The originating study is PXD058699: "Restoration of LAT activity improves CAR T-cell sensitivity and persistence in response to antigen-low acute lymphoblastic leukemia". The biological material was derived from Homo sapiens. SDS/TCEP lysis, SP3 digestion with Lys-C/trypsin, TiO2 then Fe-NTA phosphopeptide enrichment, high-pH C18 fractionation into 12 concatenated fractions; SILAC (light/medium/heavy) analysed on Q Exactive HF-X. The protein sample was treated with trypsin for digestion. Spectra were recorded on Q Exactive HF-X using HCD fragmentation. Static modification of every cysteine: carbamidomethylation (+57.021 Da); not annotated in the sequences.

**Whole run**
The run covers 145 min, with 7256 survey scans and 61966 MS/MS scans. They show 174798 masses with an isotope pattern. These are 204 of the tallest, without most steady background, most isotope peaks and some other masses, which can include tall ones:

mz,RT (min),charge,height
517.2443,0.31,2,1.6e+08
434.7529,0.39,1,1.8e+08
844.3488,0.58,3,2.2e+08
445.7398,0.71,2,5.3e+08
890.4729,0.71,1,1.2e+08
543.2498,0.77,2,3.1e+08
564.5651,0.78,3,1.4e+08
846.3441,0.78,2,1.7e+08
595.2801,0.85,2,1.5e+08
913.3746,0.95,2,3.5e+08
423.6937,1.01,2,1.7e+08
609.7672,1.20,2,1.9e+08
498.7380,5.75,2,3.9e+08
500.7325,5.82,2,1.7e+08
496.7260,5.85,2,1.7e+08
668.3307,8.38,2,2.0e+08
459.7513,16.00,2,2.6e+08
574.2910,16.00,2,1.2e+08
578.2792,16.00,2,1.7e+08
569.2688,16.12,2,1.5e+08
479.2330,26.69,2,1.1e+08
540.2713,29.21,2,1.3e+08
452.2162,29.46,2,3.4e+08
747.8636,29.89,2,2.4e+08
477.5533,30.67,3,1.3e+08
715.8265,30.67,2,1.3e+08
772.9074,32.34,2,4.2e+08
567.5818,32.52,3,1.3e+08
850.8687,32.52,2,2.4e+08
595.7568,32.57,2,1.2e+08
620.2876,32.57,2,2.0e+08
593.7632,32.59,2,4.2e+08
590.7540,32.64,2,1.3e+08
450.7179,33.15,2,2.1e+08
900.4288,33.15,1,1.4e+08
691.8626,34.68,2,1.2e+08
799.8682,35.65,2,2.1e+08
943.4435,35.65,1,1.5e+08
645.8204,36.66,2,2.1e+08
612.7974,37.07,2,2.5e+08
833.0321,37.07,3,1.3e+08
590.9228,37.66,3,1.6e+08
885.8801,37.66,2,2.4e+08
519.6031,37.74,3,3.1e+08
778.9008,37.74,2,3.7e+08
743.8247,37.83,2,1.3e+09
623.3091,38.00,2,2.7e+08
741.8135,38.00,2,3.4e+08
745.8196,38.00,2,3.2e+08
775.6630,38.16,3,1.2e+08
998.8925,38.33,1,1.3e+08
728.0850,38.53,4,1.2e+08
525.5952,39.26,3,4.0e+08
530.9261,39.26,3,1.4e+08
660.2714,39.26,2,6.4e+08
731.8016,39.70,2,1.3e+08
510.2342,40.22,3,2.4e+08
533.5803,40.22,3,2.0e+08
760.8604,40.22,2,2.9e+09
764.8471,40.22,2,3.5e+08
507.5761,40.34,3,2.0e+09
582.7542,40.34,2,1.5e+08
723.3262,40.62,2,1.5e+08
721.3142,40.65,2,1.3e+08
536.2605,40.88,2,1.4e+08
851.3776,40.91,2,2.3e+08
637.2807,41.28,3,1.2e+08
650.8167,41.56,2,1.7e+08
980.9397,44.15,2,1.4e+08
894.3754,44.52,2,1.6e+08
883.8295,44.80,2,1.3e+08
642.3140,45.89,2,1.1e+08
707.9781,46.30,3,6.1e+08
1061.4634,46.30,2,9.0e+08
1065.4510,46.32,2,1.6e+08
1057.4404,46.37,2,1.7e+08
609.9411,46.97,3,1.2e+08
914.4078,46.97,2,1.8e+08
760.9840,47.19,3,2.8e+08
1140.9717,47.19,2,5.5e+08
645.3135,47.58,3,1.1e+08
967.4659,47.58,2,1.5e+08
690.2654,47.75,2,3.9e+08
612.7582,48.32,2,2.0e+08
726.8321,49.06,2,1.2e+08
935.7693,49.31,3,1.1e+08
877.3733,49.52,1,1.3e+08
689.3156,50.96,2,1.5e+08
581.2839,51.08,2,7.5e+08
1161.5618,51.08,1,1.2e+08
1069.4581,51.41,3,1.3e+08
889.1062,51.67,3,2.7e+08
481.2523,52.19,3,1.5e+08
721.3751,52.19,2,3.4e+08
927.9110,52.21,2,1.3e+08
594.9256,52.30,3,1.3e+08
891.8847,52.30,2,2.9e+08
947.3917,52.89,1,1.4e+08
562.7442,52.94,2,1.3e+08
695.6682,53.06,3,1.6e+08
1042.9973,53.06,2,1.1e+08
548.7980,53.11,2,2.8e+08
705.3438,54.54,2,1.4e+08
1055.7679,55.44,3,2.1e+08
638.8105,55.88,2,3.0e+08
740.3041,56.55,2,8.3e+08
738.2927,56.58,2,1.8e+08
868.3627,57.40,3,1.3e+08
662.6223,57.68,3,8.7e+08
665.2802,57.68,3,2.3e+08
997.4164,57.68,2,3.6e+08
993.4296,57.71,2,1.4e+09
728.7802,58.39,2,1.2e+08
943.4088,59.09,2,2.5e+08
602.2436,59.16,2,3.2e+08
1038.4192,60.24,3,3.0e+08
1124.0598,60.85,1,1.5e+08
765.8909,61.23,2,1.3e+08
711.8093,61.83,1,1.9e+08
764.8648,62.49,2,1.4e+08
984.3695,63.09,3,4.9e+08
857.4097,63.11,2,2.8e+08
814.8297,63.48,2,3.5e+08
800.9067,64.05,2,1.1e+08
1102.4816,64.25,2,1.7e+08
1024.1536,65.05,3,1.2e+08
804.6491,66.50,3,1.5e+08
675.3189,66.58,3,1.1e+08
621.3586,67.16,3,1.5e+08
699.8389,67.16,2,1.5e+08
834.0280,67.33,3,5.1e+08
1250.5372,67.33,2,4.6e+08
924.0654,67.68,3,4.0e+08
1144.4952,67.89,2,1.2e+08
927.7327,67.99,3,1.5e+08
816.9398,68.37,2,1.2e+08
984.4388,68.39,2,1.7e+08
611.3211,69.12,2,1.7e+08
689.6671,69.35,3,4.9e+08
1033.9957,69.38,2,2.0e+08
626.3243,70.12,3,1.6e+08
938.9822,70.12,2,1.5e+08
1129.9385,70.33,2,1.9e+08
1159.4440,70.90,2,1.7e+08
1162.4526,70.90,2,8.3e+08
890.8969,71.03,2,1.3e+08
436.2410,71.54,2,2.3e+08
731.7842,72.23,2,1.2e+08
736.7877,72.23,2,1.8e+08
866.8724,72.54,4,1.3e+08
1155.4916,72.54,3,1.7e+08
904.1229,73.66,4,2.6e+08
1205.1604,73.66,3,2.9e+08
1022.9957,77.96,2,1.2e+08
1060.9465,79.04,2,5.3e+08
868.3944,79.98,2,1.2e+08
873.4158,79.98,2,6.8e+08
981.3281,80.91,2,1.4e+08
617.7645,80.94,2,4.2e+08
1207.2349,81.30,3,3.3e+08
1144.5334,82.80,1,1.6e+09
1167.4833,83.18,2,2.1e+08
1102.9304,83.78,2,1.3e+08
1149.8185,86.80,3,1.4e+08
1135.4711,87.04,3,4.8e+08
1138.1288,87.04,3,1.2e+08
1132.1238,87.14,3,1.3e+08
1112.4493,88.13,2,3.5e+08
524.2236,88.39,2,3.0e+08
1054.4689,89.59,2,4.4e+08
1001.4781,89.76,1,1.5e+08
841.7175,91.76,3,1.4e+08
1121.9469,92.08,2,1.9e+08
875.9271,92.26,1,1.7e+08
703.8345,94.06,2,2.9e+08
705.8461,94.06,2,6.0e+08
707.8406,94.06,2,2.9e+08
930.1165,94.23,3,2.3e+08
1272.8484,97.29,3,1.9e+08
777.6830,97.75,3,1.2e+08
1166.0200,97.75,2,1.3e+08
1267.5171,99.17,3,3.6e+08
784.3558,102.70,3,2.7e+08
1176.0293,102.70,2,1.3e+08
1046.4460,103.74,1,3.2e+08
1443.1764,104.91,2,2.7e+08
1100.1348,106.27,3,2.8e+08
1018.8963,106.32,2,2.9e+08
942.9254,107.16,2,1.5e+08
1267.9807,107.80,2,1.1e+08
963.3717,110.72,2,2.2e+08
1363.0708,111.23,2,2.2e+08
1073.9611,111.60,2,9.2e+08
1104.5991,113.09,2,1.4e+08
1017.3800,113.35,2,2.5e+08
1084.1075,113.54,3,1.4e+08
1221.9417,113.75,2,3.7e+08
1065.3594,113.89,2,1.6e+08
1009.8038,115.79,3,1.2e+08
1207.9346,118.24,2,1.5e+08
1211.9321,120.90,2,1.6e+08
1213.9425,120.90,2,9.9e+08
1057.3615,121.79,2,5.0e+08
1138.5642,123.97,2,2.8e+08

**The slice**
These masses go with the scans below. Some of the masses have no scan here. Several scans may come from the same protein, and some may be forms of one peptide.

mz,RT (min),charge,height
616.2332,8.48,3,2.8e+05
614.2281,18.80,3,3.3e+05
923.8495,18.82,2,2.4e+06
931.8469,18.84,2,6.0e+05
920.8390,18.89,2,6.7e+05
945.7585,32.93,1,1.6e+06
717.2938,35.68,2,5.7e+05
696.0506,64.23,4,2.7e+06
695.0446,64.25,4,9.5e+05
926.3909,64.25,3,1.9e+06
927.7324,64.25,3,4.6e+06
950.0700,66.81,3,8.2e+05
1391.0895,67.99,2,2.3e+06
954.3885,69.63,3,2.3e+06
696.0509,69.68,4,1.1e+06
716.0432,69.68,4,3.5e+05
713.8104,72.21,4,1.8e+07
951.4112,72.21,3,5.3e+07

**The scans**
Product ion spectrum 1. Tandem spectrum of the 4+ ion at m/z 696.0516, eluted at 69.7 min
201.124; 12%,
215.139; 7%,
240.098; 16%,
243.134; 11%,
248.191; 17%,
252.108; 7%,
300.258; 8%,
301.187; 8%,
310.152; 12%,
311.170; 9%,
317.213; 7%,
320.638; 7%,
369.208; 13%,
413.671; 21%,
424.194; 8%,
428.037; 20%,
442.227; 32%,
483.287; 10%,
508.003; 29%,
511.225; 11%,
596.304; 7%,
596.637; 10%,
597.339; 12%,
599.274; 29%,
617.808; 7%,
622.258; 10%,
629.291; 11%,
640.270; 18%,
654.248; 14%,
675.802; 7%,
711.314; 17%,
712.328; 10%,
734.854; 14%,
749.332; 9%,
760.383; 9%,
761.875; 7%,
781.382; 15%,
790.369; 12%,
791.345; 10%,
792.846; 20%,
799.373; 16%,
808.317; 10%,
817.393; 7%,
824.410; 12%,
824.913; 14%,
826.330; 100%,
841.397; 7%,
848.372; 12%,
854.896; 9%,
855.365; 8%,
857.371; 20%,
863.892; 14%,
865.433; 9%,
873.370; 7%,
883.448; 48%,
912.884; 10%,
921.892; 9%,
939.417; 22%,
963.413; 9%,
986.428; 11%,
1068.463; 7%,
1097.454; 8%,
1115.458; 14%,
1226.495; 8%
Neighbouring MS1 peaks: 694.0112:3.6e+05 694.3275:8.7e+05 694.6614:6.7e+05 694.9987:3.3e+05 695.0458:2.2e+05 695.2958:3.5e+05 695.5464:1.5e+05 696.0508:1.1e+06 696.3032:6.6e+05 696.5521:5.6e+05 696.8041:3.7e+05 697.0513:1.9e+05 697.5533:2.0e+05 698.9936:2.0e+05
Plausible peptides:
  TAHNSEADLEESFNEHELEPSS(+79.97)PK(+4.03) (fairly high)
  TAHNSEADLEESFNEHELEPS(+79.97)SPK(+4.03) (very low)
Protein: PHD finger protein 6 (PHF6, Q8IWS0)
Peak labels (first sequence):
215.139  LE-CO internal
243.134  LE internal
248.191  y2
252.108  HN internal
310.152  b3
317.213  y3-H3PO4
320.638  b6²⁺
413.671  b8²⁺
424.194  b4
511.225  b5
599.274  y5
622.258  b6-H2O
640.270  b6
675.802  y11²⁺
711.314  b7
749.332  y12²⁺
792.846  y13²⁺
808.317  b8-H2O
826.330  b8
841.397  y7
848.372  y14-H2O²⁺
857.371  y14²⁺
912.884  y15-H2O²⁺
921.892  y15²⁺
939.417  b9
1068.463  b10

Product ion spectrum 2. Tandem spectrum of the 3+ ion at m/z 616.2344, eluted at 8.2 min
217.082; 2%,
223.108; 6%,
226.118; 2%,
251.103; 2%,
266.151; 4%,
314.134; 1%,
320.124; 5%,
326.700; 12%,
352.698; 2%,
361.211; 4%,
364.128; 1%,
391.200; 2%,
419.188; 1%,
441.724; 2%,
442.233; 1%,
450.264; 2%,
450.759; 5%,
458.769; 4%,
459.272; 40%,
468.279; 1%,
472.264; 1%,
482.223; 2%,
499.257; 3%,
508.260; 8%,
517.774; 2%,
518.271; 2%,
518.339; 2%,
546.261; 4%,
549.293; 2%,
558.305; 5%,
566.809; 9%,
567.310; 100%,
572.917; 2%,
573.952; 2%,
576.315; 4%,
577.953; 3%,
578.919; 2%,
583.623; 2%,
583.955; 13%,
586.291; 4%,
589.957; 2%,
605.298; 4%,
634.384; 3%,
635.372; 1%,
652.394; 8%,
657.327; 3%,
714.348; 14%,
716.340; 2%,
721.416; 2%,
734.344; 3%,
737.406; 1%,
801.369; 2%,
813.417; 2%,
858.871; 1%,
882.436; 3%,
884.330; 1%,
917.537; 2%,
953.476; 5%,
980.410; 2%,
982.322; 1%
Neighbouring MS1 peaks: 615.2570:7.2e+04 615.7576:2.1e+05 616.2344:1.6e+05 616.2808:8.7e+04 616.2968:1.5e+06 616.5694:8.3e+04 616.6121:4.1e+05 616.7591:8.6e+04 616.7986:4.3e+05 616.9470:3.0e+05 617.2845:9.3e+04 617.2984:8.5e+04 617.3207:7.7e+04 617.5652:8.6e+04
Plausible peptides:
  S(+79.97)TSSHGTDEMESSSYR(+6.02) (very low)
  STSS(+79.97)HGTDEMESSSYR(+6.02) (very low)
  STS(+79.97)SHGTDEMESSSYR(+6.02) (very low)
  STSSHGT(+79.97)DEMESSSYR(+6.02) (very low)
Protein: PHD finger protein 6 (PHF6, Q8IWS0), if the peptide is right
Peak labels (first sequence):
518.271  y4
605.298  y5
716.340  y6-H2O
734.344  y6
884.330  b9-H3PO4
982.322  b9

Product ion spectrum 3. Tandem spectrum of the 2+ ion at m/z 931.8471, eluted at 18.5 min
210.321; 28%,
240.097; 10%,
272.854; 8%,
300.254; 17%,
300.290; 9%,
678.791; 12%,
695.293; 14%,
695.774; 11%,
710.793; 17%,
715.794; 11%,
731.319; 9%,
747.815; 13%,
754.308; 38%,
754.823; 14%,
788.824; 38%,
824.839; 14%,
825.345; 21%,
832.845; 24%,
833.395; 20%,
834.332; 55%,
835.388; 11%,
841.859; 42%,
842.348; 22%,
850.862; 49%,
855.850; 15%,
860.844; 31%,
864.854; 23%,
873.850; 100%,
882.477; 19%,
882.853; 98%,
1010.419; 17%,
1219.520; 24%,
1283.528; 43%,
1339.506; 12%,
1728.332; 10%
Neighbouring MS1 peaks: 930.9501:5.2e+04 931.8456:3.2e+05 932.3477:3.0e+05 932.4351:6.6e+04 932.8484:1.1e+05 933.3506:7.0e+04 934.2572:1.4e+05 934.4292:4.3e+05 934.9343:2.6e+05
Plausible peptides:
  STS(+79.97)SHGTDEM(+15.99)ESSSYR(+6.02) (low)
  S(+79.97)TSSHGTDEM(+15.99)ESSSYR(+6.02) (very low)
  STSS(+79.97)HGTDEM(+15.99)ESSSYR(+6.02) (very low)
Protein: PHD finger protein 6 (PHF6, Q8IWS0)
Peak labels (first sequence):
678.791  y12-CH4SO²⁺
710.793  y12²⁺
754.308  y13²⁺
788.824  y14-H3PO4²⁺
882.853  prec-H3PO4²⁺
1010.419  y8
1219.520  y11-CH4SO
1283.528  y11

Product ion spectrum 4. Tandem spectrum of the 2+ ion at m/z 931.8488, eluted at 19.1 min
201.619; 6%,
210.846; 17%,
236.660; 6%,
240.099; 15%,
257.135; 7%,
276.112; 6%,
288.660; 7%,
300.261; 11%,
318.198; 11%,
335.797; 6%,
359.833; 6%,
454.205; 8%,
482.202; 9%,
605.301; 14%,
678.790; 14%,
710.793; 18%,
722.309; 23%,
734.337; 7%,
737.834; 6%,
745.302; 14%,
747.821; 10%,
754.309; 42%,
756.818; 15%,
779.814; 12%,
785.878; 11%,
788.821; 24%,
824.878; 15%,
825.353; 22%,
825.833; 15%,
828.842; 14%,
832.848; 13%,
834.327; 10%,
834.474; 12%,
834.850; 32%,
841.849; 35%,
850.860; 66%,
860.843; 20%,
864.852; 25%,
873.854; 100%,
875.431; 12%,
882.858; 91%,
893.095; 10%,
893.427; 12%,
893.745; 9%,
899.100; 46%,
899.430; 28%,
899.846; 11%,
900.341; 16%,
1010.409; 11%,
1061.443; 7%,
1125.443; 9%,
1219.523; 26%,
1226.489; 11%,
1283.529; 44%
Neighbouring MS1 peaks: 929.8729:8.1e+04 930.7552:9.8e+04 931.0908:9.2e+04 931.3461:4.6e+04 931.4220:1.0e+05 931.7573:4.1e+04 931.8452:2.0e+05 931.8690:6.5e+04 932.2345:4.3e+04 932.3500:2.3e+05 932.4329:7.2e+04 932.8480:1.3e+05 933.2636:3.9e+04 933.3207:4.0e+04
Plausible peptides:
  STSS(+79.97)HGTDEM(+15.99)ESSSYR(+6.02) (low)
  STS(+79.97)SHGTDEM(+15.99)ESSSYR(+6.02) (very low)
  S(+79.97)TSSHGTDEM(+15.99)ESSSYR(+6.02) (very low)
Protein: PHD finger protein 6 (PHF6, Q8IWS0)
Peak labels (first sequence):
482.202  b5-H3PO4
605.301  y5
678.790  y12-CH4SO²⁺
710.793  y12²⁺
734.337  y6
745.302  y13-H3PO4²⁺
788.821  y14-H3PO4²⁺
882.858  prec-H3PO4²⁺
899.846  prec-CH4SO²⁺
900.341  prec-CH4SO²⁺+i
1010.409  y8
1061.443  y9-CH4SO
1125.443  y9
1226.489  y10
1283.529  y11

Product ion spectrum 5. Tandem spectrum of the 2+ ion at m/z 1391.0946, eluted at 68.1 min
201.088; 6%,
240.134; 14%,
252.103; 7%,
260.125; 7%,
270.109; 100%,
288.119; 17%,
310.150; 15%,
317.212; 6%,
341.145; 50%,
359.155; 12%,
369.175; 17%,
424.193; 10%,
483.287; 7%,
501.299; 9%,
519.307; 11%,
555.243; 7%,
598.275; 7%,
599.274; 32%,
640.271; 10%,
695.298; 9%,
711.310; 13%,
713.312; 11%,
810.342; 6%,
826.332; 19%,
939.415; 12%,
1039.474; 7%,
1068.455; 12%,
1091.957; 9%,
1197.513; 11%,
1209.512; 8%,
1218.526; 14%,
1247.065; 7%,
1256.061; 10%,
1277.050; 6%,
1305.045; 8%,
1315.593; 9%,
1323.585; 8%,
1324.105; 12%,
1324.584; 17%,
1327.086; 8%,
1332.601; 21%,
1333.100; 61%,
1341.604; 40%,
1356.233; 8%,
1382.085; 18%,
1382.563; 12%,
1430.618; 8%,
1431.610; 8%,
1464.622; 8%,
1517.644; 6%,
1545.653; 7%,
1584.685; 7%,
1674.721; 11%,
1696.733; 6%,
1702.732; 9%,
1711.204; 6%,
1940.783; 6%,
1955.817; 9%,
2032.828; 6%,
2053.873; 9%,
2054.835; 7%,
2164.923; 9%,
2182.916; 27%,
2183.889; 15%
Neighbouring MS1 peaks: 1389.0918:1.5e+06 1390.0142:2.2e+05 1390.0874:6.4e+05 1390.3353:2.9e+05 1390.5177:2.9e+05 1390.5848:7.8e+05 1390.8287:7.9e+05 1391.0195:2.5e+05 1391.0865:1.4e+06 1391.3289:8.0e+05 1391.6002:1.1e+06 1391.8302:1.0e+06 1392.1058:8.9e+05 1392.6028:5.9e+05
The same neutral mass as scan 1, at another charge, but 2 min earlier. Recurring here: scan 1's b3, b4, b6, b7, b8, b9, b10 and y5.
Plausible peptides:
  TAHNSEADLEESFNEHELEPSS(+79.97)PK(+4.03) (fairly high)
  TAHNSEADLEESFNEHELEPS(+79.97)SPK(+4.03) (very low)
Protein: PHD finger protein 6 (PHF6, Q8IWS0)
Peak labels (first sequence):
270.109  SEA-H2O internal
288.119  SEA internal
310.150  b3
317.212  y3-H3PO4
424.193  b4
501.299  y5-H3PO4
599.274  y5
640.271  b6
711.310  b7
826.332  b8
939.415  b9
1068.455  b10
1091.957  b19²⁺
1197.513  b11
1218.526  y10-H2O
1256.061  y22-H3PO4²⁺
1305.045  y22²⁺
1332.601  y11-H2O
1382.085  prec-H2O²⁺
1382.563  prec-NH3²⁺
1431.610  b13
1517.644  a14
1545.653  b14
1584.685  y13
1674.721  b15
1696.733  y14-NH3
1940.783  b17
2053.873  b18
2164.923  b19-H2O
2182.916  b19

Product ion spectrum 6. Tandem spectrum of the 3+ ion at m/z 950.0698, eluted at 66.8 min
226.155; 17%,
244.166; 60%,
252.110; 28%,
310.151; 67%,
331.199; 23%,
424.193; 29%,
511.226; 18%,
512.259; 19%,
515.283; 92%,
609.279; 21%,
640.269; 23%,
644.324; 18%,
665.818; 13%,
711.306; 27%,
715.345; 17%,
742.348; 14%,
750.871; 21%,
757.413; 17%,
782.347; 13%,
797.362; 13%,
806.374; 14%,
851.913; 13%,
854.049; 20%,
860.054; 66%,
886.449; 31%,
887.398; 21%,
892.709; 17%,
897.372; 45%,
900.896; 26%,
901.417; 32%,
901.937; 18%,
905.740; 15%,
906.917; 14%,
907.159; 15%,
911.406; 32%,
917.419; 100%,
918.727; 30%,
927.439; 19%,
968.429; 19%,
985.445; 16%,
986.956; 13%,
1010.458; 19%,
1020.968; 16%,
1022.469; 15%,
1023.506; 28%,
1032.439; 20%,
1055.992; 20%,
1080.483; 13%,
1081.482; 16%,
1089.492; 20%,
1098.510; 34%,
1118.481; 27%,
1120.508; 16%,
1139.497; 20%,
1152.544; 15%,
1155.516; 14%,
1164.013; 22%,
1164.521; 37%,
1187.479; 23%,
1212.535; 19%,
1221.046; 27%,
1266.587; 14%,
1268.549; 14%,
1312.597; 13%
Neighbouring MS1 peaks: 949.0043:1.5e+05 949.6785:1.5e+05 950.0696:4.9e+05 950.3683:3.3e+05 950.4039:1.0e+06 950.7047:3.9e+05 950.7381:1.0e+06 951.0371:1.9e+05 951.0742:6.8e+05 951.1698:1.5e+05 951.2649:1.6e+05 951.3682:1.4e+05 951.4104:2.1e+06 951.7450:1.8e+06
Plausible peptides:
  TAHNSEAADLEES(+79.97)FNEHELEPSSPK (high)
Protein: a variant or close relative of PHD finger protein 6 (PHF6, Q8IWS0)
Peak labels:
226.155  y2-H2O
244.166  y2
252.110  HN internal
310.151  b3
331.199  y3
424.193  b4
511.226  b5
512.259  y9²⁺
515.283  y5
640.269  b6
644.324  y6
711.306  b7
757.413  y7
782.347  b8
806.374  y14-H3PO4²⁺
886.449  y8
892.709  y23³⁺
897.372  b9
917.419  prec-H3PO4³⁺
927.439  y16-H3PO4²⁺
1010.458  b10
1023.506  y9
1055.992  y19-H3PO4²⁺
1118.481  b20-H3PO4²⁺
1120.508  y20-H3PO4²⁺
1139.497  b11
1152.544  y10
1164.013  y21-H3PO4²⁺
1164.521  y21-H3PO4²⁺+i
1221.046  y22-H3PO4²⁺
1266.587  y11
1268.549  b12

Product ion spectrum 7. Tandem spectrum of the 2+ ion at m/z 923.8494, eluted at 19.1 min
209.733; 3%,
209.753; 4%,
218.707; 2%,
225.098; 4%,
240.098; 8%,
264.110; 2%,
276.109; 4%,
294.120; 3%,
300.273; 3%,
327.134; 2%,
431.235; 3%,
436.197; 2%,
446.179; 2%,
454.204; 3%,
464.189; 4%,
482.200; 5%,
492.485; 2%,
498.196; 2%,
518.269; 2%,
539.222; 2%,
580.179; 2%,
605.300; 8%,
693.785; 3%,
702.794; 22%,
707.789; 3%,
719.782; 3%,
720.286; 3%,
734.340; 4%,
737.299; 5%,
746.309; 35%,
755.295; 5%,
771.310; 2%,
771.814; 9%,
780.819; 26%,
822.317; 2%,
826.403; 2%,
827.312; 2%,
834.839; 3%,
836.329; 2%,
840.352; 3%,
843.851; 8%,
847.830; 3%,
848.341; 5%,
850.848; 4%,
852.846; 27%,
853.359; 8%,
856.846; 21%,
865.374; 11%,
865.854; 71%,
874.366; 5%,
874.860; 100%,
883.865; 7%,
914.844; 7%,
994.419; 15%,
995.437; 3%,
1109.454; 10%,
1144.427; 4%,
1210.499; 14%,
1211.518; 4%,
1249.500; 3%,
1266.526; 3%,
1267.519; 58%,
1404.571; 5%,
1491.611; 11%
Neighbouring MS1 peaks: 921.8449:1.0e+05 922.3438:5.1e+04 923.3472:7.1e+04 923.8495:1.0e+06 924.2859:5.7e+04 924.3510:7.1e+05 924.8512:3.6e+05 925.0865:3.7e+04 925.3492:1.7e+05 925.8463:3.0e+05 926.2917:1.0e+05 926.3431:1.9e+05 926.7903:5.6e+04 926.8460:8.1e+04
Plausible peptides:
  S(+79.97)TSSHGTDEMESSSYR(+6.02) (medium)
  STS(+79.97)SHGTDEMESSSYR(+6.02) (very low)
Protein: PHD finger protein 6 (PHF6, Q8IWS0)
Peak labels (first sequence):
225.098  SH internal
431.235  y3
482.200  b5-H3PO4
518.269  y4
539.222  b6-H3PO4
580.179  b5
605.300  y5
693.785  y12-H2O²⁺
702.794  y12²⁺
734.340  y6
737.299  y13-H2O²⁺
746.309  y13²⁺
755.295  b8-H3PO4
780.819  y14-H2O²⁺
840.352  y15²⁺
865.374  y7
874.860  prec-H3PO4²⁺
914.844  prec-H2O²⁺
994.419  y8
1109.454  y9
1144.427  b11-H3PO4
1210.499  y10
1249.500  y11-H2O
1267.519  y11
1404.571  y12
1491.611  y13

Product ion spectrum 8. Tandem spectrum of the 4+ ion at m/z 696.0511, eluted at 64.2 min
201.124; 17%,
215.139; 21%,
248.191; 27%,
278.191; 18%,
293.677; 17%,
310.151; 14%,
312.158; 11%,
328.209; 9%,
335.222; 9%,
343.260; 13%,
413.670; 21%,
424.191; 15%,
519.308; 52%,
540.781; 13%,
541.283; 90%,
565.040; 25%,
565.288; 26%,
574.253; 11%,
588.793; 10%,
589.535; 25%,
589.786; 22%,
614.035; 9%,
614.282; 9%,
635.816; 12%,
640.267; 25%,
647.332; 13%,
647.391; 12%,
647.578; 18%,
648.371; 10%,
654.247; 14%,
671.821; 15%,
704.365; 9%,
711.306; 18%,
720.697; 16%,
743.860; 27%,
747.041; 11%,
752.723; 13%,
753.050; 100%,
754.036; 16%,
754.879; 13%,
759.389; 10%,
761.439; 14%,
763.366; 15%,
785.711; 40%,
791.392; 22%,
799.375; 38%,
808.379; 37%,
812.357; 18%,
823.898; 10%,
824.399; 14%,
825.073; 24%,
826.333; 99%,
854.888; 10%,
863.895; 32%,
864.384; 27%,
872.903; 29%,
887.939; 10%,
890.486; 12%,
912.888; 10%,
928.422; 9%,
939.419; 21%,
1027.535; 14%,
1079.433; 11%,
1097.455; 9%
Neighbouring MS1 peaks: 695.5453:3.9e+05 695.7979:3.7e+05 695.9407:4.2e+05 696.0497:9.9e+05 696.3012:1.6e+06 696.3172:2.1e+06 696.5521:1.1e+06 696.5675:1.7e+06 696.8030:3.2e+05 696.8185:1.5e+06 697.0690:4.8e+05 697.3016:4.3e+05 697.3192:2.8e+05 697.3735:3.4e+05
The same neutral mass as scan 5, in a different charge state, but 4 min earlier. A modification may sit on another residue here, which would move the fragments between the two sites. Shared peaks include scan 5's b3, b4, b6, b7, b8 and b9.
Plausible peptides:
  TAHNSEADLEES(+79.97)FNEHELEPSSPK(+4.03) (high)
Protein: PHD finger protein 6 (PHF6, Q8IWS0)
Peak labels:
248.191  y2
310.151  b3
335.222  y3
413.670  b8²⁺
424.191  b4
519.308  y5
635.816  y11²⁺
640.267  b6
711.306  b7
743.860  y13-H3PO4²⁺
761.439  y7
808.379  y14-H3PO4²⁺
826.333  b8
872.903  y15-H3PO4²⁺
912.888  y15-H2O²⁺
939.419  b9
1027.535  y9

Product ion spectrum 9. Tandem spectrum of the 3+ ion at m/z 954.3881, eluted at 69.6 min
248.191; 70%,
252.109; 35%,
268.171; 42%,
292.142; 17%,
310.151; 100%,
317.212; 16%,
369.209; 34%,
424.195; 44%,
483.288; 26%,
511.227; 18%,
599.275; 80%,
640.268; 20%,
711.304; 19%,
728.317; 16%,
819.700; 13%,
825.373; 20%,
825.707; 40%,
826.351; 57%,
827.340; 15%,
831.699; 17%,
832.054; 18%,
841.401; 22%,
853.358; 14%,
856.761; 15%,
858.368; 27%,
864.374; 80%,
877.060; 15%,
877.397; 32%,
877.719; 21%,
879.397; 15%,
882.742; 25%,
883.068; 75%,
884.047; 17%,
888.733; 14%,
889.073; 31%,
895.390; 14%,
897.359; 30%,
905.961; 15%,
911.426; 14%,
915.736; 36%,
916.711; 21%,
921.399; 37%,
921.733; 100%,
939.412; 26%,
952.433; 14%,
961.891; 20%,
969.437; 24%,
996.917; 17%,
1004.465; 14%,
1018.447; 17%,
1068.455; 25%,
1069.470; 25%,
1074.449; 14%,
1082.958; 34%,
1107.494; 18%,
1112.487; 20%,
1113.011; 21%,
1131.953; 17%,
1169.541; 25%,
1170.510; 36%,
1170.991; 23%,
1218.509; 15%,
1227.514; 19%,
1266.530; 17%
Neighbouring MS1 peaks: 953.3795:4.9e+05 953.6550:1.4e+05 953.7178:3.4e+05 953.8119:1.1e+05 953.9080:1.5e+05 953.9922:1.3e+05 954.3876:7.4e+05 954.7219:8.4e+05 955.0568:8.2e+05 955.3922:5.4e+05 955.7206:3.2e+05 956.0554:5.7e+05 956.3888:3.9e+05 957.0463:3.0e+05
Relative to scan 1, this peptide measures about 79.97 Da heavier. The peaks in common include scan 1's b5, b6, b7, b9, b10, y2, y5 and y7. Shifted by that mass, divided by the ion's charge: scan 1's y14²⁺ to 897.359.
Plausible peptides:
  TAHNSEADLEES(+79.97)FNEHELEPSS(+79.97)PK(+4.03) (high)
Protein: PHD finger protein 6 (PHF6, Q8IWS0)
Peak labels:
248.191  y2
252.109  HN internal
292.142  b3-H2O
310.151  b3
317.212  y3-H3PO4
424.195  b4
511.227  b5
599.275  y5
640.268  b6
711.304  b7
728.317  y6
841.401  y7
897.359  y14²⁺
911.426  a9
921.399  b9-H2O
921.733  prec-H3PO4³⁺
939.412  b9
952.433  y8-H2O
969.437  y16-H3PO4²⁺
1018.447  b18-H3PO4²⁺
1068.455  b10
1082.958  b19-H3PO4²⁺
1107.494  y9
1131.953  b19²⁺
1170.510  y20-H3PO4²⁺
1227.514  y21-H3PO4²⁺
1266.530  b12-H3PO4

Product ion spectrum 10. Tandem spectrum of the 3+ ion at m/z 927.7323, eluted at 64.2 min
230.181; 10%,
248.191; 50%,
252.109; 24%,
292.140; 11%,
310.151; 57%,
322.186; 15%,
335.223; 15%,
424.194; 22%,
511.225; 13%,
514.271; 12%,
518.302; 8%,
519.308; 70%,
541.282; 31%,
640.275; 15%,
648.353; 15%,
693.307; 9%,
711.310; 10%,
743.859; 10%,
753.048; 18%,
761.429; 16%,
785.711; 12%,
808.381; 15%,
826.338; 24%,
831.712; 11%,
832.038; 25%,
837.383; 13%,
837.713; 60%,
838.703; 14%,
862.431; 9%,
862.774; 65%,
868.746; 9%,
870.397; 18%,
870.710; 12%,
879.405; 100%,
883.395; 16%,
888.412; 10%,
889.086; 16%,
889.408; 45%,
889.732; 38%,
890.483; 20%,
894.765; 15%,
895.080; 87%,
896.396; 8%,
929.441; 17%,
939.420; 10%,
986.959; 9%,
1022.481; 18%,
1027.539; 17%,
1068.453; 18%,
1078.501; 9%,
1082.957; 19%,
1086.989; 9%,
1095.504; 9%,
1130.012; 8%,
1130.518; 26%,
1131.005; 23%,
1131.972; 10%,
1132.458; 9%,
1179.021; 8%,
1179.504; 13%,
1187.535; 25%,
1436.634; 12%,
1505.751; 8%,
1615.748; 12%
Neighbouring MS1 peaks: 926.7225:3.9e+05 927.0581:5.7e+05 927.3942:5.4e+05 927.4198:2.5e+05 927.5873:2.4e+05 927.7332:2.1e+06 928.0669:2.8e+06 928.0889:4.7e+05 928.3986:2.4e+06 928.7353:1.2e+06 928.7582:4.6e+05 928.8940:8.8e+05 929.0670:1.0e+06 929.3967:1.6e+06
The same neutral mass as scan 8, at another charge and at about the same time. The peaks in common include scan 8's b7, b8, b9, y2, y3, y5, y7 and y9.
Plausible peptides:
  TAHNSEADLEES(+79.97)FNEHELEPSSPK(+4.03) (high)
Protein: PHD finger protein 6 (PHF6, Q8IWS0)
Peak labels:
230.181  y2-H2O
248.191  y2
252.109  HN internal
292.140  b3-H2O
310.151  b3
335.223  y3
424.194  b4
511.225  b5
514.271  y9²⁺
519.308  y5
640.275  b6
648.353  y6
693.307  b7-H2O
711.310  b7
743.859  y13-H3PO4²⁺
761.429  y7
808.381  y14-H3PO4²⁺
826.338  b8
890.483  y8
895.080  prec-H3PO4³⁺
929.441  y16-H3PO4²⁺
939.420  b9
986.959  y17-H3PO4²⁺
1022.481  y18-H3PO4²⁺
1027.539  y9
1068.453  b10
1082.957  b19-H3PO4²⁺
1086.989  y19-H3PO4²⁺
1130.518  y20-H3PO4²⁺
1179.504  y20²⁺
1187.535  y21-H3PO4²⁺
1615.748  y14-H3PO4

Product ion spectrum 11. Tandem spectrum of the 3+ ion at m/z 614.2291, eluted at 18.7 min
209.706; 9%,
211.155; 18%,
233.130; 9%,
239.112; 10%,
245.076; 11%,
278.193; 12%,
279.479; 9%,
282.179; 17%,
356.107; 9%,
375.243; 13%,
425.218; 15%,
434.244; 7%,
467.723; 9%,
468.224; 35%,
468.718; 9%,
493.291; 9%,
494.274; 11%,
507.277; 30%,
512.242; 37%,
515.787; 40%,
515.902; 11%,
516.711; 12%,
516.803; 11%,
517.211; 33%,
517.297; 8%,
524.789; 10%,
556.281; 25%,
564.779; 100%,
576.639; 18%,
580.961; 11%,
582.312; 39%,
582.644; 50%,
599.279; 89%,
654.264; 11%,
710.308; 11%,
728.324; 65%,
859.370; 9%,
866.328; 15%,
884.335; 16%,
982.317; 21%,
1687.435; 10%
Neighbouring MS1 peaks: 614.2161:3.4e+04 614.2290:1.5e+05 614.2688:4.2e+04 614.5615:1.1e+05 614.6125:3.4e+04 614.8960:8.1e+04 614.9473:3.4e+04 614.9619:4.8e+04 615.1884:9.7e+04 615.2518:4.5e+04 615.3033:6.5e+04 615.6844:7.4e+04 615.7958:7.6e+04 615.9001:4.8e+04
Plausible peptides:
  S(+79.97)TSSHGTDEMESSSYR (very low)
  STS(+79.97)SHGTDEMESSSYR (very low)
  STSS(+79.97)HGTDEMESSSYR (very low)
  ST(+79.97)SSHGTDEMESSSYR (very low)
Protein: PHD finger protein 6 (PHF6, Q8IWS0), if the peptide is right
Peak labels (first sequence):
425.218  y3
512.242  y4
599.279  y5
710.308  y6-H2O
728.324  y6
859.370  y7
884.335  b9-H3PO4
982.317  b9

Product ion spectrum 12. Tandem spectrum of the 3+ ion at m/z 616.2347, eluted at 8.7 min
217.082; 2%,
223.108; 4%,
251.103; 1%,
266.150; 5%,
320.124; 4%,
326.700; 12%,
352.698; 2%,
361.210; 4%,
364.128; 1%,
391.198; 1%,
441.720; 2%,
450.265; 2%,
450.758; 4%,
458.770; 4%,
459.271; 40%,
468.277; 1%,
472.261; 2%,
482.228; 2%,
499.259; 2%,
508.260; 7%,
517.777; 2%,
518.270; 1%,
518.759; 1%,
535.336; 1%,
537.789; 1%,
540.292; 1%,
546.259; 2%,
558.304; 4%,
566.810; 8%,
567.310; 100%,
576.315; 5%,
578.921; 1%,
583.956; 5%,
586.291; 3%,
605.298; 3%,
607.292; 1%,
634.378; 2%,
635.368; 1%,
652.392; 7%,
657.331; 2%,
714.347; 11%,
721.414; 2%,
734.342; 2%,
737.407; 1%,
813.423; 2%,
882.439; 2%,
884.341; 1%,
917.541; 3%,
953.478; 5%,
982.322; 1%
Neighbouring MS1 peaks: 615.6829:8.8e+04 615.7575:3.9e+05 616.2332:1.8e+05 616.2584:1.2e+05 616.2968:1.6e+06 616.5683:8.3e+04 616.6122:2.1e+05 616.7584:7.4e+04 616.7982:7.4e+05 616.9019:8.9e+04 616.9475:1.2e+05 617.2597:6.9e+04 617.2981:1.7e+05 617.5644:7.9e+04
Plausible peptides:
  S(+79.97)TSSHGTDEMESSSYR(+6.02) (very low)
  STS(+79.97)SHGTDEMESSSYR(+6.02) (very low)
  STSS(+79.97)HGTDEMESSSYR(+6.02) (very low)
  STSSHGT(+79.97)DEMESSSYR(+6.02) (very low)
Protein: PHD finger protein 6 (PHF6, Q8IWS0), if the peptide is right
Peak labels (first sequence):
518.270  y4
605.298  y5
734.342  y6
884.341  b9-H3PO4
982.322  b9

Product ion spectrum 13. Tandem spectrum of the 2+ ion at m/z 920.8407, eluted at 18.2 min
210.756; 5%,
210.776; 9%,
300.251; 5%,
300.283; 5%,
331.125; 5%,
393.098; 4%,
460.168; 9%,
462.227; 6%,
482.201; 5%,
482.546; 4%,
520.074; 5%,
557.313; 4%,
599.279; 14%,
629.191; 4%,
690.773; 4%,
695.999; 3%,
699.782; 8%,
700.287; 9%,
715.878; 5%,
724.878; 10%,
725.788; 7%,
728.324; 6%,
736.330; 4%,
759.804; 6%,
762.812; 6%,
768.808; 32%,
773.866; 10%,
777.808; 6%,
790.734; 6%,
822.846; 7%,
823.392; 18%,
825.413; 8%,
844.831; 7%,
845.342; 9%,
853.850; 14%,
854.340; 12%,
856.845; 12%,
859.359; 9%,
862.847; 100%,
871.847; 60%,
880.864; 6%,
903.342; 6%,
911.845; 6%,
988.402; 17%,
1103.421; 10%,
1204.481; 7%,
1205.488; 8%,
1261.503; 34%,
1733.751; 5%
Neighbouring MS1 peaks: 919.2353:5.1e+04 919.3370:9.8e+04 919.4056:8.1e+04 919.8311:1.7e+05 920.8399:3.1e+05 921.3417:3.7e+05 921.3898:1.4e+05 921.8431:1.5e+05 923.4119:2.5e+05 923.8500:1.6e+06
Plausible peptides:
  STSS(+79.97)HGTDEMESSSYR (low)
  STS(+79.97)SHGTDEMESSSYR (very low)
  S(+79.97)TSSHGTDEMESSSYR (very low)
Protein: PHD finger protein 6 (PHF6, Q8IWS0)
Peak labels (first sequence):
482.201  b5-H3PO4
599.279  y5
690.773  y12-H2O²⁺
699.782  y12²⁺
700.287  y12²⁺+i
728.324  y6
777.808  y14-H3PO4²⁺
859.359  y7
871.847  prec-H3PO4²⁺
911.845  prec-H2O²⁺
988.402  y8
1103.421  y9
1204.481  y10
1205.488  y10+i
1261.503  y11

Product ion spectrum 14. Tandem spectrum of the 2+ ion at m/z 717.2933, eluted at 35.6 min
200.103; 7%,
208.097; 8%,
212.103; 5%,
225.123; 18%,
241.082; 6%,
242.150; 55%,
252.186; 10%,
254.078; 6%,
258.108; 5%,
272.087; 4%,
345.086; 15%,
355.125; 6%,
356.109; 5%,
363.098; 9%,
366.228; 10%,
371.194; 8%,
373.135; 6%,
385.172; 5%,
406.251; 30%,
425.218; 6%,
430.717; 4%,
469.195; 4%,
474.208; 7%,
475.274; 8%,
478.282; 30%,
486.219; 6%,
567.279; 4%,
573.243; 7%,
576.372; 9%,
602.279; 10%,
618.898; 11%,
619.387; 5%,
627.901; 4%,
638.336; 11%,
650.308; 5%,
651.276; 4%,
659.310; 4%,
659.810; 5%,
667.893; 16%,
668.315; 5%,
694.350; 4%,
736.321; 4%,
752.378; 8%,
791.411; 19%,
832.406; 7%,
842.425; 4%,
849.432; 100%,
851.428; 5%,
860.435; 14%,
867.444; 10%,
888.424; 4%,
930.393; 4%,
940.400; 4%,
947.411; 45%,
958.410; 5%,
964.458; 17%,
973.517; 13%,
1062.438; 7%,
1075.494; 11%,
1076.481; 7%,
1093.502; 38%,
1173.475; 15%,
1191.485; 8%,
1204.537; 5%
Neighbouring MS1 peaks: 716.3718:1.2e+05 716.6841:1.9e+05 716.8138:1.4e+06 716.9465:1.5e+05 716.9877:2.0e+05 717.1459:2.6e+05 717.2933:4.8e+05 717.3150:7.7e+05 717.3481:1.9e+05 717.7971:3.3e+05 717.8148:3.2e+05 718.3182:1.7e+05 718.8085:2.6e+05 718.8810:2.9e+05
Plausible peptides:
  DSCIS(+79.97)PSEPETK(+4.03) (high)
Protein: E3 ubiquitin-protein ligase DTX3L (DTX3L, Q8TDB6)
Peak labels:
252.186  y2
345.086  b3-H2O
363.098  b3
430.717  y8-H3PO4²⁺
478.282  y4
567.279  y10-H3PO4²⁺
694.350  y6
791.411  y7
860.435  y8-H3PO4
940.400  y8-H2O
958.410  y8
973.517  y9-H3PO4

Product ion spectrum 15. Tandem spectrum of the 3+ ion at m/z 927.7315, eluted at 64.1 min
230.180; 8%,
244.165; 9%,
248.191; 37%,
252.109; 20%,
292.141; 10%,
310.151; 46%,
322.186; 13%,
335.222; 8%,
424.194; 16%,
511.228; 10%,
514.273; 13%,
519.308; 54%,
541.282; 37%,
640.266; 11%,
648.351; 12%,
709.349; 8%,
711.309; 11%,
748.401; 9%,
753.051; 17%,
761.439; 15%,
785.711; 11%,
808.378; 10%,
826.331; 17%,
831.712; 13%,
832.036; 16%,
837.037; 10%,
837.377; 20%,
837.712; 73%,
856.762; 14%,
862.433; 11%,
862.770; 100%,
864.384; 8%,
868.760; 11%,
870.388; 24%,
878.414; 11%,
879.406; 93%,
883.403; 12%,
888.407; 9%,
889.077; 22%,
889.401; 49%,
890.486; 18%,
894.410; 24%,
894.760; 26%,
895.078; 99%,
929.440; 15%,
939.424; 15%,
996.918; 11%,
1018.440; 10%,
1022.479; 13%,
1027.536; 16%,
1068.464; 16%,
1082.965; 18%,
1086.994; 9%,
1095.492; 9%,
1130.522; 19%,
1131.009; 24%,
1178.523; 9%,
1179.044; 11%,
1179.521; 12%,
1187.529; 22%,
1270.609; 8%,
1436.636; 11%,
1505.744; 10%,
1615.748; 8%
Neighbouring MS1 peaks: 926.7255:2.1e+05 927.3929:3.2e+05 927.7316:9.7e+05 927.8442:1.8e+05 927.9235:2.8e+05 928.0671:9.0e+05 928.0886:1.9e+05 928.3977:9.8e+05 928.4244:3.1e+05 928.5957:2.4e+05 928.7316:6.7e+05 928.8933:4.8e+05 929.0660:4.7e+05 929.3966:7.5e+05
The same neutral mass as scan 5, in a different charge state, but 4 min earlier. A modification may sit on another residue here, which would move the fragments between the two sites. Recurring here: scan 5's b3, b4, b6, b7, b8, b9 and b10.
Plausible peptides:
  TAHNSEADLEES(+79.97)FNEHELEPSSPK(+4.03) (high)
Protein: PHD finger protein 6 (PHF6, Q8IWS0)
Peak labels:
230.180  y2-H2O
248.191  y2
252.109  HN internal
292.141  b3-H2O
310.151  b3
335.222  y3
424.194  b4
511.228  b5
514.273  y9²⁺
519.308  y5
640.266  b6
648.351  y6
709.349  y12²⁺
711.309  b7
761.439  y7
808.378  y14-H3PO4²⁺
826.331  b8
890.486  y8
895.078  prec-H3PO4³⁺
929.440  y16-H3PO4²⁺
939.424  b9
1018.440  b18-H3PO4²⁺
1022.479  y18-H3PO4²⁺
1027.536  y9
1068.464  b10
1082.965  b19-H3PO4²⁺
1086.994  y19-H3PO4²⁺
1130.522  y20-H3PO4²⁺
1179.521  y20²⁺
1187.529  y21-H3PO4²⁺
1270.609  y11
1615.748  y14-H3PO4

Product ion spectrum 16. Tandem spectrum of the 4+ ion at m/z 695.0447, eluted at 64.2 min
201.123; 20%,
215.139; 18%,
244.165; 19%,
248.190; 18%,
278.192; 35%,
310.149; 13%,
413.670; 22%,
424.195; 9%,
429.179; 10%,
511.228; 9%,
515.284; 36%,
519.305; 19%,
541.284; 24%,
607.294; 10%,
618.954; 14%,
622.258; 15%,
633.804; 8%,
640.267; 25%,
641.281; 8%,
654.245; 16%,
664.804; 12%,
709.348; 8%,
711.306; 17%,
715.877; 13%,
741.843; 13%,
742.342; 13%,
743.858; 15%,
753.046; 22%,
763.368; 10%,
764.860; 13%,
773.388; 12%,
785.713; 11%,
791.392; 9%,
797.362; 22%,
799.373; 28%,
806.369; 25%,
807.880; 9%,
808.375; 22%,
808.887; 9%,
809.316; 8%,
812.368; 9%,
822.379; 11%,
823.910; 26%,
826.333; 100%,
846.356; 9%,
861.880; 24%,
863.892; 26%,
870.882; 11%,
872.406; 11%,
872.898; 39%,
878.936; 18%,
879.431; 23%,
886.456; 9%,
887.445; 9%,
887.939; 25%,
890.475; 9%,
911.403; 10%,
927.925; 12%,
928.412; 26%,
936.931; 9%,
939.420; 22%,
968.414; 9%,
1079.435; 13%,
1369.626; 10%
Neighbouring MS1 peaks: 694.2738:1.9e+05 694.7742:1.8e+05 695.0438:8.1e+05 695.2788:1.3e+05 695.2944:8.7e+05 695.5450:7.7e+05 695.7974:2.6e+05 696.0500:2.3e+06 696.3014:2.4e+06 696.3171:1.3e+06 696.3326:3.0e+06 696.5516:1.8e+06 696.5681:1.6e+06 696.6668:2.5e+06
Against scan 15, this peptide measures about 4.02 Da lighter. Shared peaks include that scan's b3, b4, b5, b6, b7, b8 and b9. Shifted by that mass: that scan's y2 to 244.165, y5 to 515.284, y8 to 886.456.
Plausible peptides:
  TAHNSEADLEES(+79.97)FNEHELEPSSPK (high)
Protein: PHD finger protein 6 (PHF6, Q8IWS0)
Peak labels:
244.165  y2
310.149  b3
413.670  b8²⁺
424.195  b4
511.228  b5
515.284  y5
622.258  b6-H2O
633.804  y11²⁺
640.267  b6
711.306  b7
741.843  y13-H3PO4²⁺
742.342  y13-H3PO4²⁺+i
806.369  y14-H3PO4²⁺
809.316  b8-NH3
826.333  b8
846.356  y14-H2O²⁺
870.882  y15-H3PO4²⁺
886.456  y8
939.420  b9

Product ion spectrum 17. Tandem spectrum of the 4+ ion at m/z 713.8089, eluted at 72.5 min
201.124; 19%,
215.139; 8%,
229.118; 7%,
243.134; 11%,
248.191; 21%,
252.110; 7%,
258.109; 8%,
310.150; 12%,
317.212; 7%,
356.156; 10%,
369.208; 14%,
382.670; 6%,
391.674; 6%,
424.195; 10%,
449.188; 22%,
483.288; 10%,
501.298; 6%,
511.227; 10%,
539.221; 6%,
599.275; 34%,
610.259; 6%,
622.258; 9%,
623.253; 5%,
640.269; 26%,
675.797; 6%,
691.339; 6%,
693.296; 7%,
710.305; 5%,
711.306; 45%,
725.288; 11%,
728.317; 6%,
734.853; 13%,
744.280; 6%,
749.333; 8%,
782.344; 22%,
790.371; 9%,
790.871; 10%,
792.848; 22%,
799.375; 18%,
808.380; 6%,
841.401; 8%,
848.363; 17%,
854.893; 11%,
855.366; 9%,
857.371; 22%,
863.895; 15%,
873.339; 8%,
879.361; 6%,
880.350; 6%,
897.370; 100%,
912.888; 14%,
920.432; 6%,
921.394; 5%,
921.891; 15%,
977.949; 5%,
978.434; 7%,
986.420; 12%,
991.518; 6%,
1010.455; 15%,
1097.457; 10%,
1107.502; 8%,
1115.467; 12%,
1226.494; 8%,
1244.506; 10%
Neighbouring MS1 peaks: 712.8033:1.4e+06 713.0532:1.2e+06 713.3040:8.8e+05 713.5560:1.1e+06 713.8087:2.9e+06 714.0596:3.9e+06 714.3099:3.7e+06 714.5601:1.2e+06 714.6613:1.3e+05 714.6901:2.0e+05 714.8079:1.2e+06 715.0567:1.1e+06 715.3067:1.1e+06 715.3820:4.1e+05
Relative to scan 6, the neutral mass is about 4.02 Da heavier. Recurring here: scan 6's b3, b4, b5, b6, b7, b8, b9 and b10. Moved by the same mass: scan 6's y2 to 248.191.
Plausible peptides:
  TAHNSEAADLEESFNEHELEPSS(+79.97)PK(+4.03) (fairly high)
  TAHNSEAADLEESFNEHELEPS(+79.97)SPK(+4.03) (very low)
Protein: a variant or close relative of PHD finger protein 6 (PHF6, Q8IWS0)
Peak labels (first sequence):
201.124  DL-CO internal
215.139  LE-CO internal
229.118  DL internal
243.134  LE internal
248.191  y2
252.110  HN internal
258.109  AAD internal
310.150  b3
317.212  y3-H3PO4
356.156  b7²⁺
382.670  b8-H2O²⁺
391.674  b8²⁺
424.195  b4
449.188  b9²⁺
501.298  y5-H3PO4
511.227  b5
599.275  y5
610.259  y10-NH3²⁺
622.258  b6-H2O
640.269  b6
675.797  y11²⁺
693.296  b7-H2O
710.305  y6-H2O
711.306  b7
728.317  y6
749.333  y12²⁺
782.344  b8
792.848  y13²⁺
808.380  y14-H3PO4²⁺
841.401  y7
848.363  y22³⁺
857.371  y14²⁺
879.361  b9-H2O
880.350  b9-NH3
897.370  b9
912.888  y15-H2O²⁺
921.891  y15²⁺
978.434  y16²⁺
1010.455  b10
1107.502  y9

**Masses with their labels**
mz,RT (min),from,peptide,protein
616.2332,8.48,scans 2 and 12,S(+79.97)TSSHGTDEMESSSYR(+6.02) (only a guess),"PHF6, if the peptide is right"
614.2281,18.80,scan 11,S(+79.97)TSSHGTDEMESSSYR (only a guess),"PHF6, if the peptide is right"
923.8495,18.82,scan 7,S(+79.97)TSSHGTDEMESSSYR(+6.02) (site uncertain),PHF6
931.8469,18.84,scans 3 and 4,STSS(+79.97)HGTDEM(+15.99)ESSSYR(+6.02) (site uncertain),PHF6
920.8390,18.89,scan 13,STSS(+79.97)HGTDEMESSSYR (site uncertain),PHF6
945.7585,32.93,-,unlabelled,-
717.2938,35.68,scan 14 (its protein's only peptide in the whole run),DSCIS(+79.97)PSEPETK(+4.03),DTX3L (rests on one peptide)
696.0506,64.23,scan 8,TAHNSEADLEES(+79.97)FNEHELEPSSPK(+4.03),PHF6
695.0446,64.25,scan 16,TAHNSEADLEES(+79.97)FNEHELEPSSPK,PHF6
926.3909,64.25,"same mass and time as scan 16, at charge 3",TAHNSEADLEES(+79.97)FNEHELEPSSPK,PHF6
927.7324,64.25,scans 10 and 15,TAHNSEADLEES(+79.97)FNEHELEPSSPK(+4.03),PHF6
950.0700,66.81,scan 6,TAHNSEAADLEES(+79.97)FNEHELEPSSPK,a variant or close relative of PHF6
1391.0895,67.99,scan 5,TAHNSEADLEESFNEHELEPSS(+79.97)PK(+4.03) (site uncertain),PHF6
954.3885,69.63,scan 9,TAHNSEADLEES(+79.97)FNEHELEPSS(+79.97)PK(+4.03),PHF6
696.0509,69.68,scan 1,TAHNSEADLEESFNEHELEPSS(+79.97)PK(+4.03) (site uncertain),PHF6
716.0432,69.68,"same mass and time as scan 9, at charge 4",TAHNSEADLEES(+79.97)FNEHELEPSS(+79.97)PK(+4.03),PHF6
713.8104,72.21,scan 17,TAHNSEAADLEESFNEHELEPSS(+79.97)PK(+4.03) (site uncertain),a variant or close relative of PHF6
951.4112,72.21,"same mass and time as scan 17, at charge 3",TAHNSEAADLEESFNEHELEPSS(+79.97)PK(+4.03) (site uncertain),a variant or close relative of PHF6

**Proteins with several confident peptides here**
- Scans 1, 3, 4, 5, 6, 7, 8, 9, 10, 13, 15, 16 and 17: 3 peptides of PHD finger protein 6 (PHF6, Q8IWS0) or of its close relatives. Scans 2, 11 and 12 may belong here too.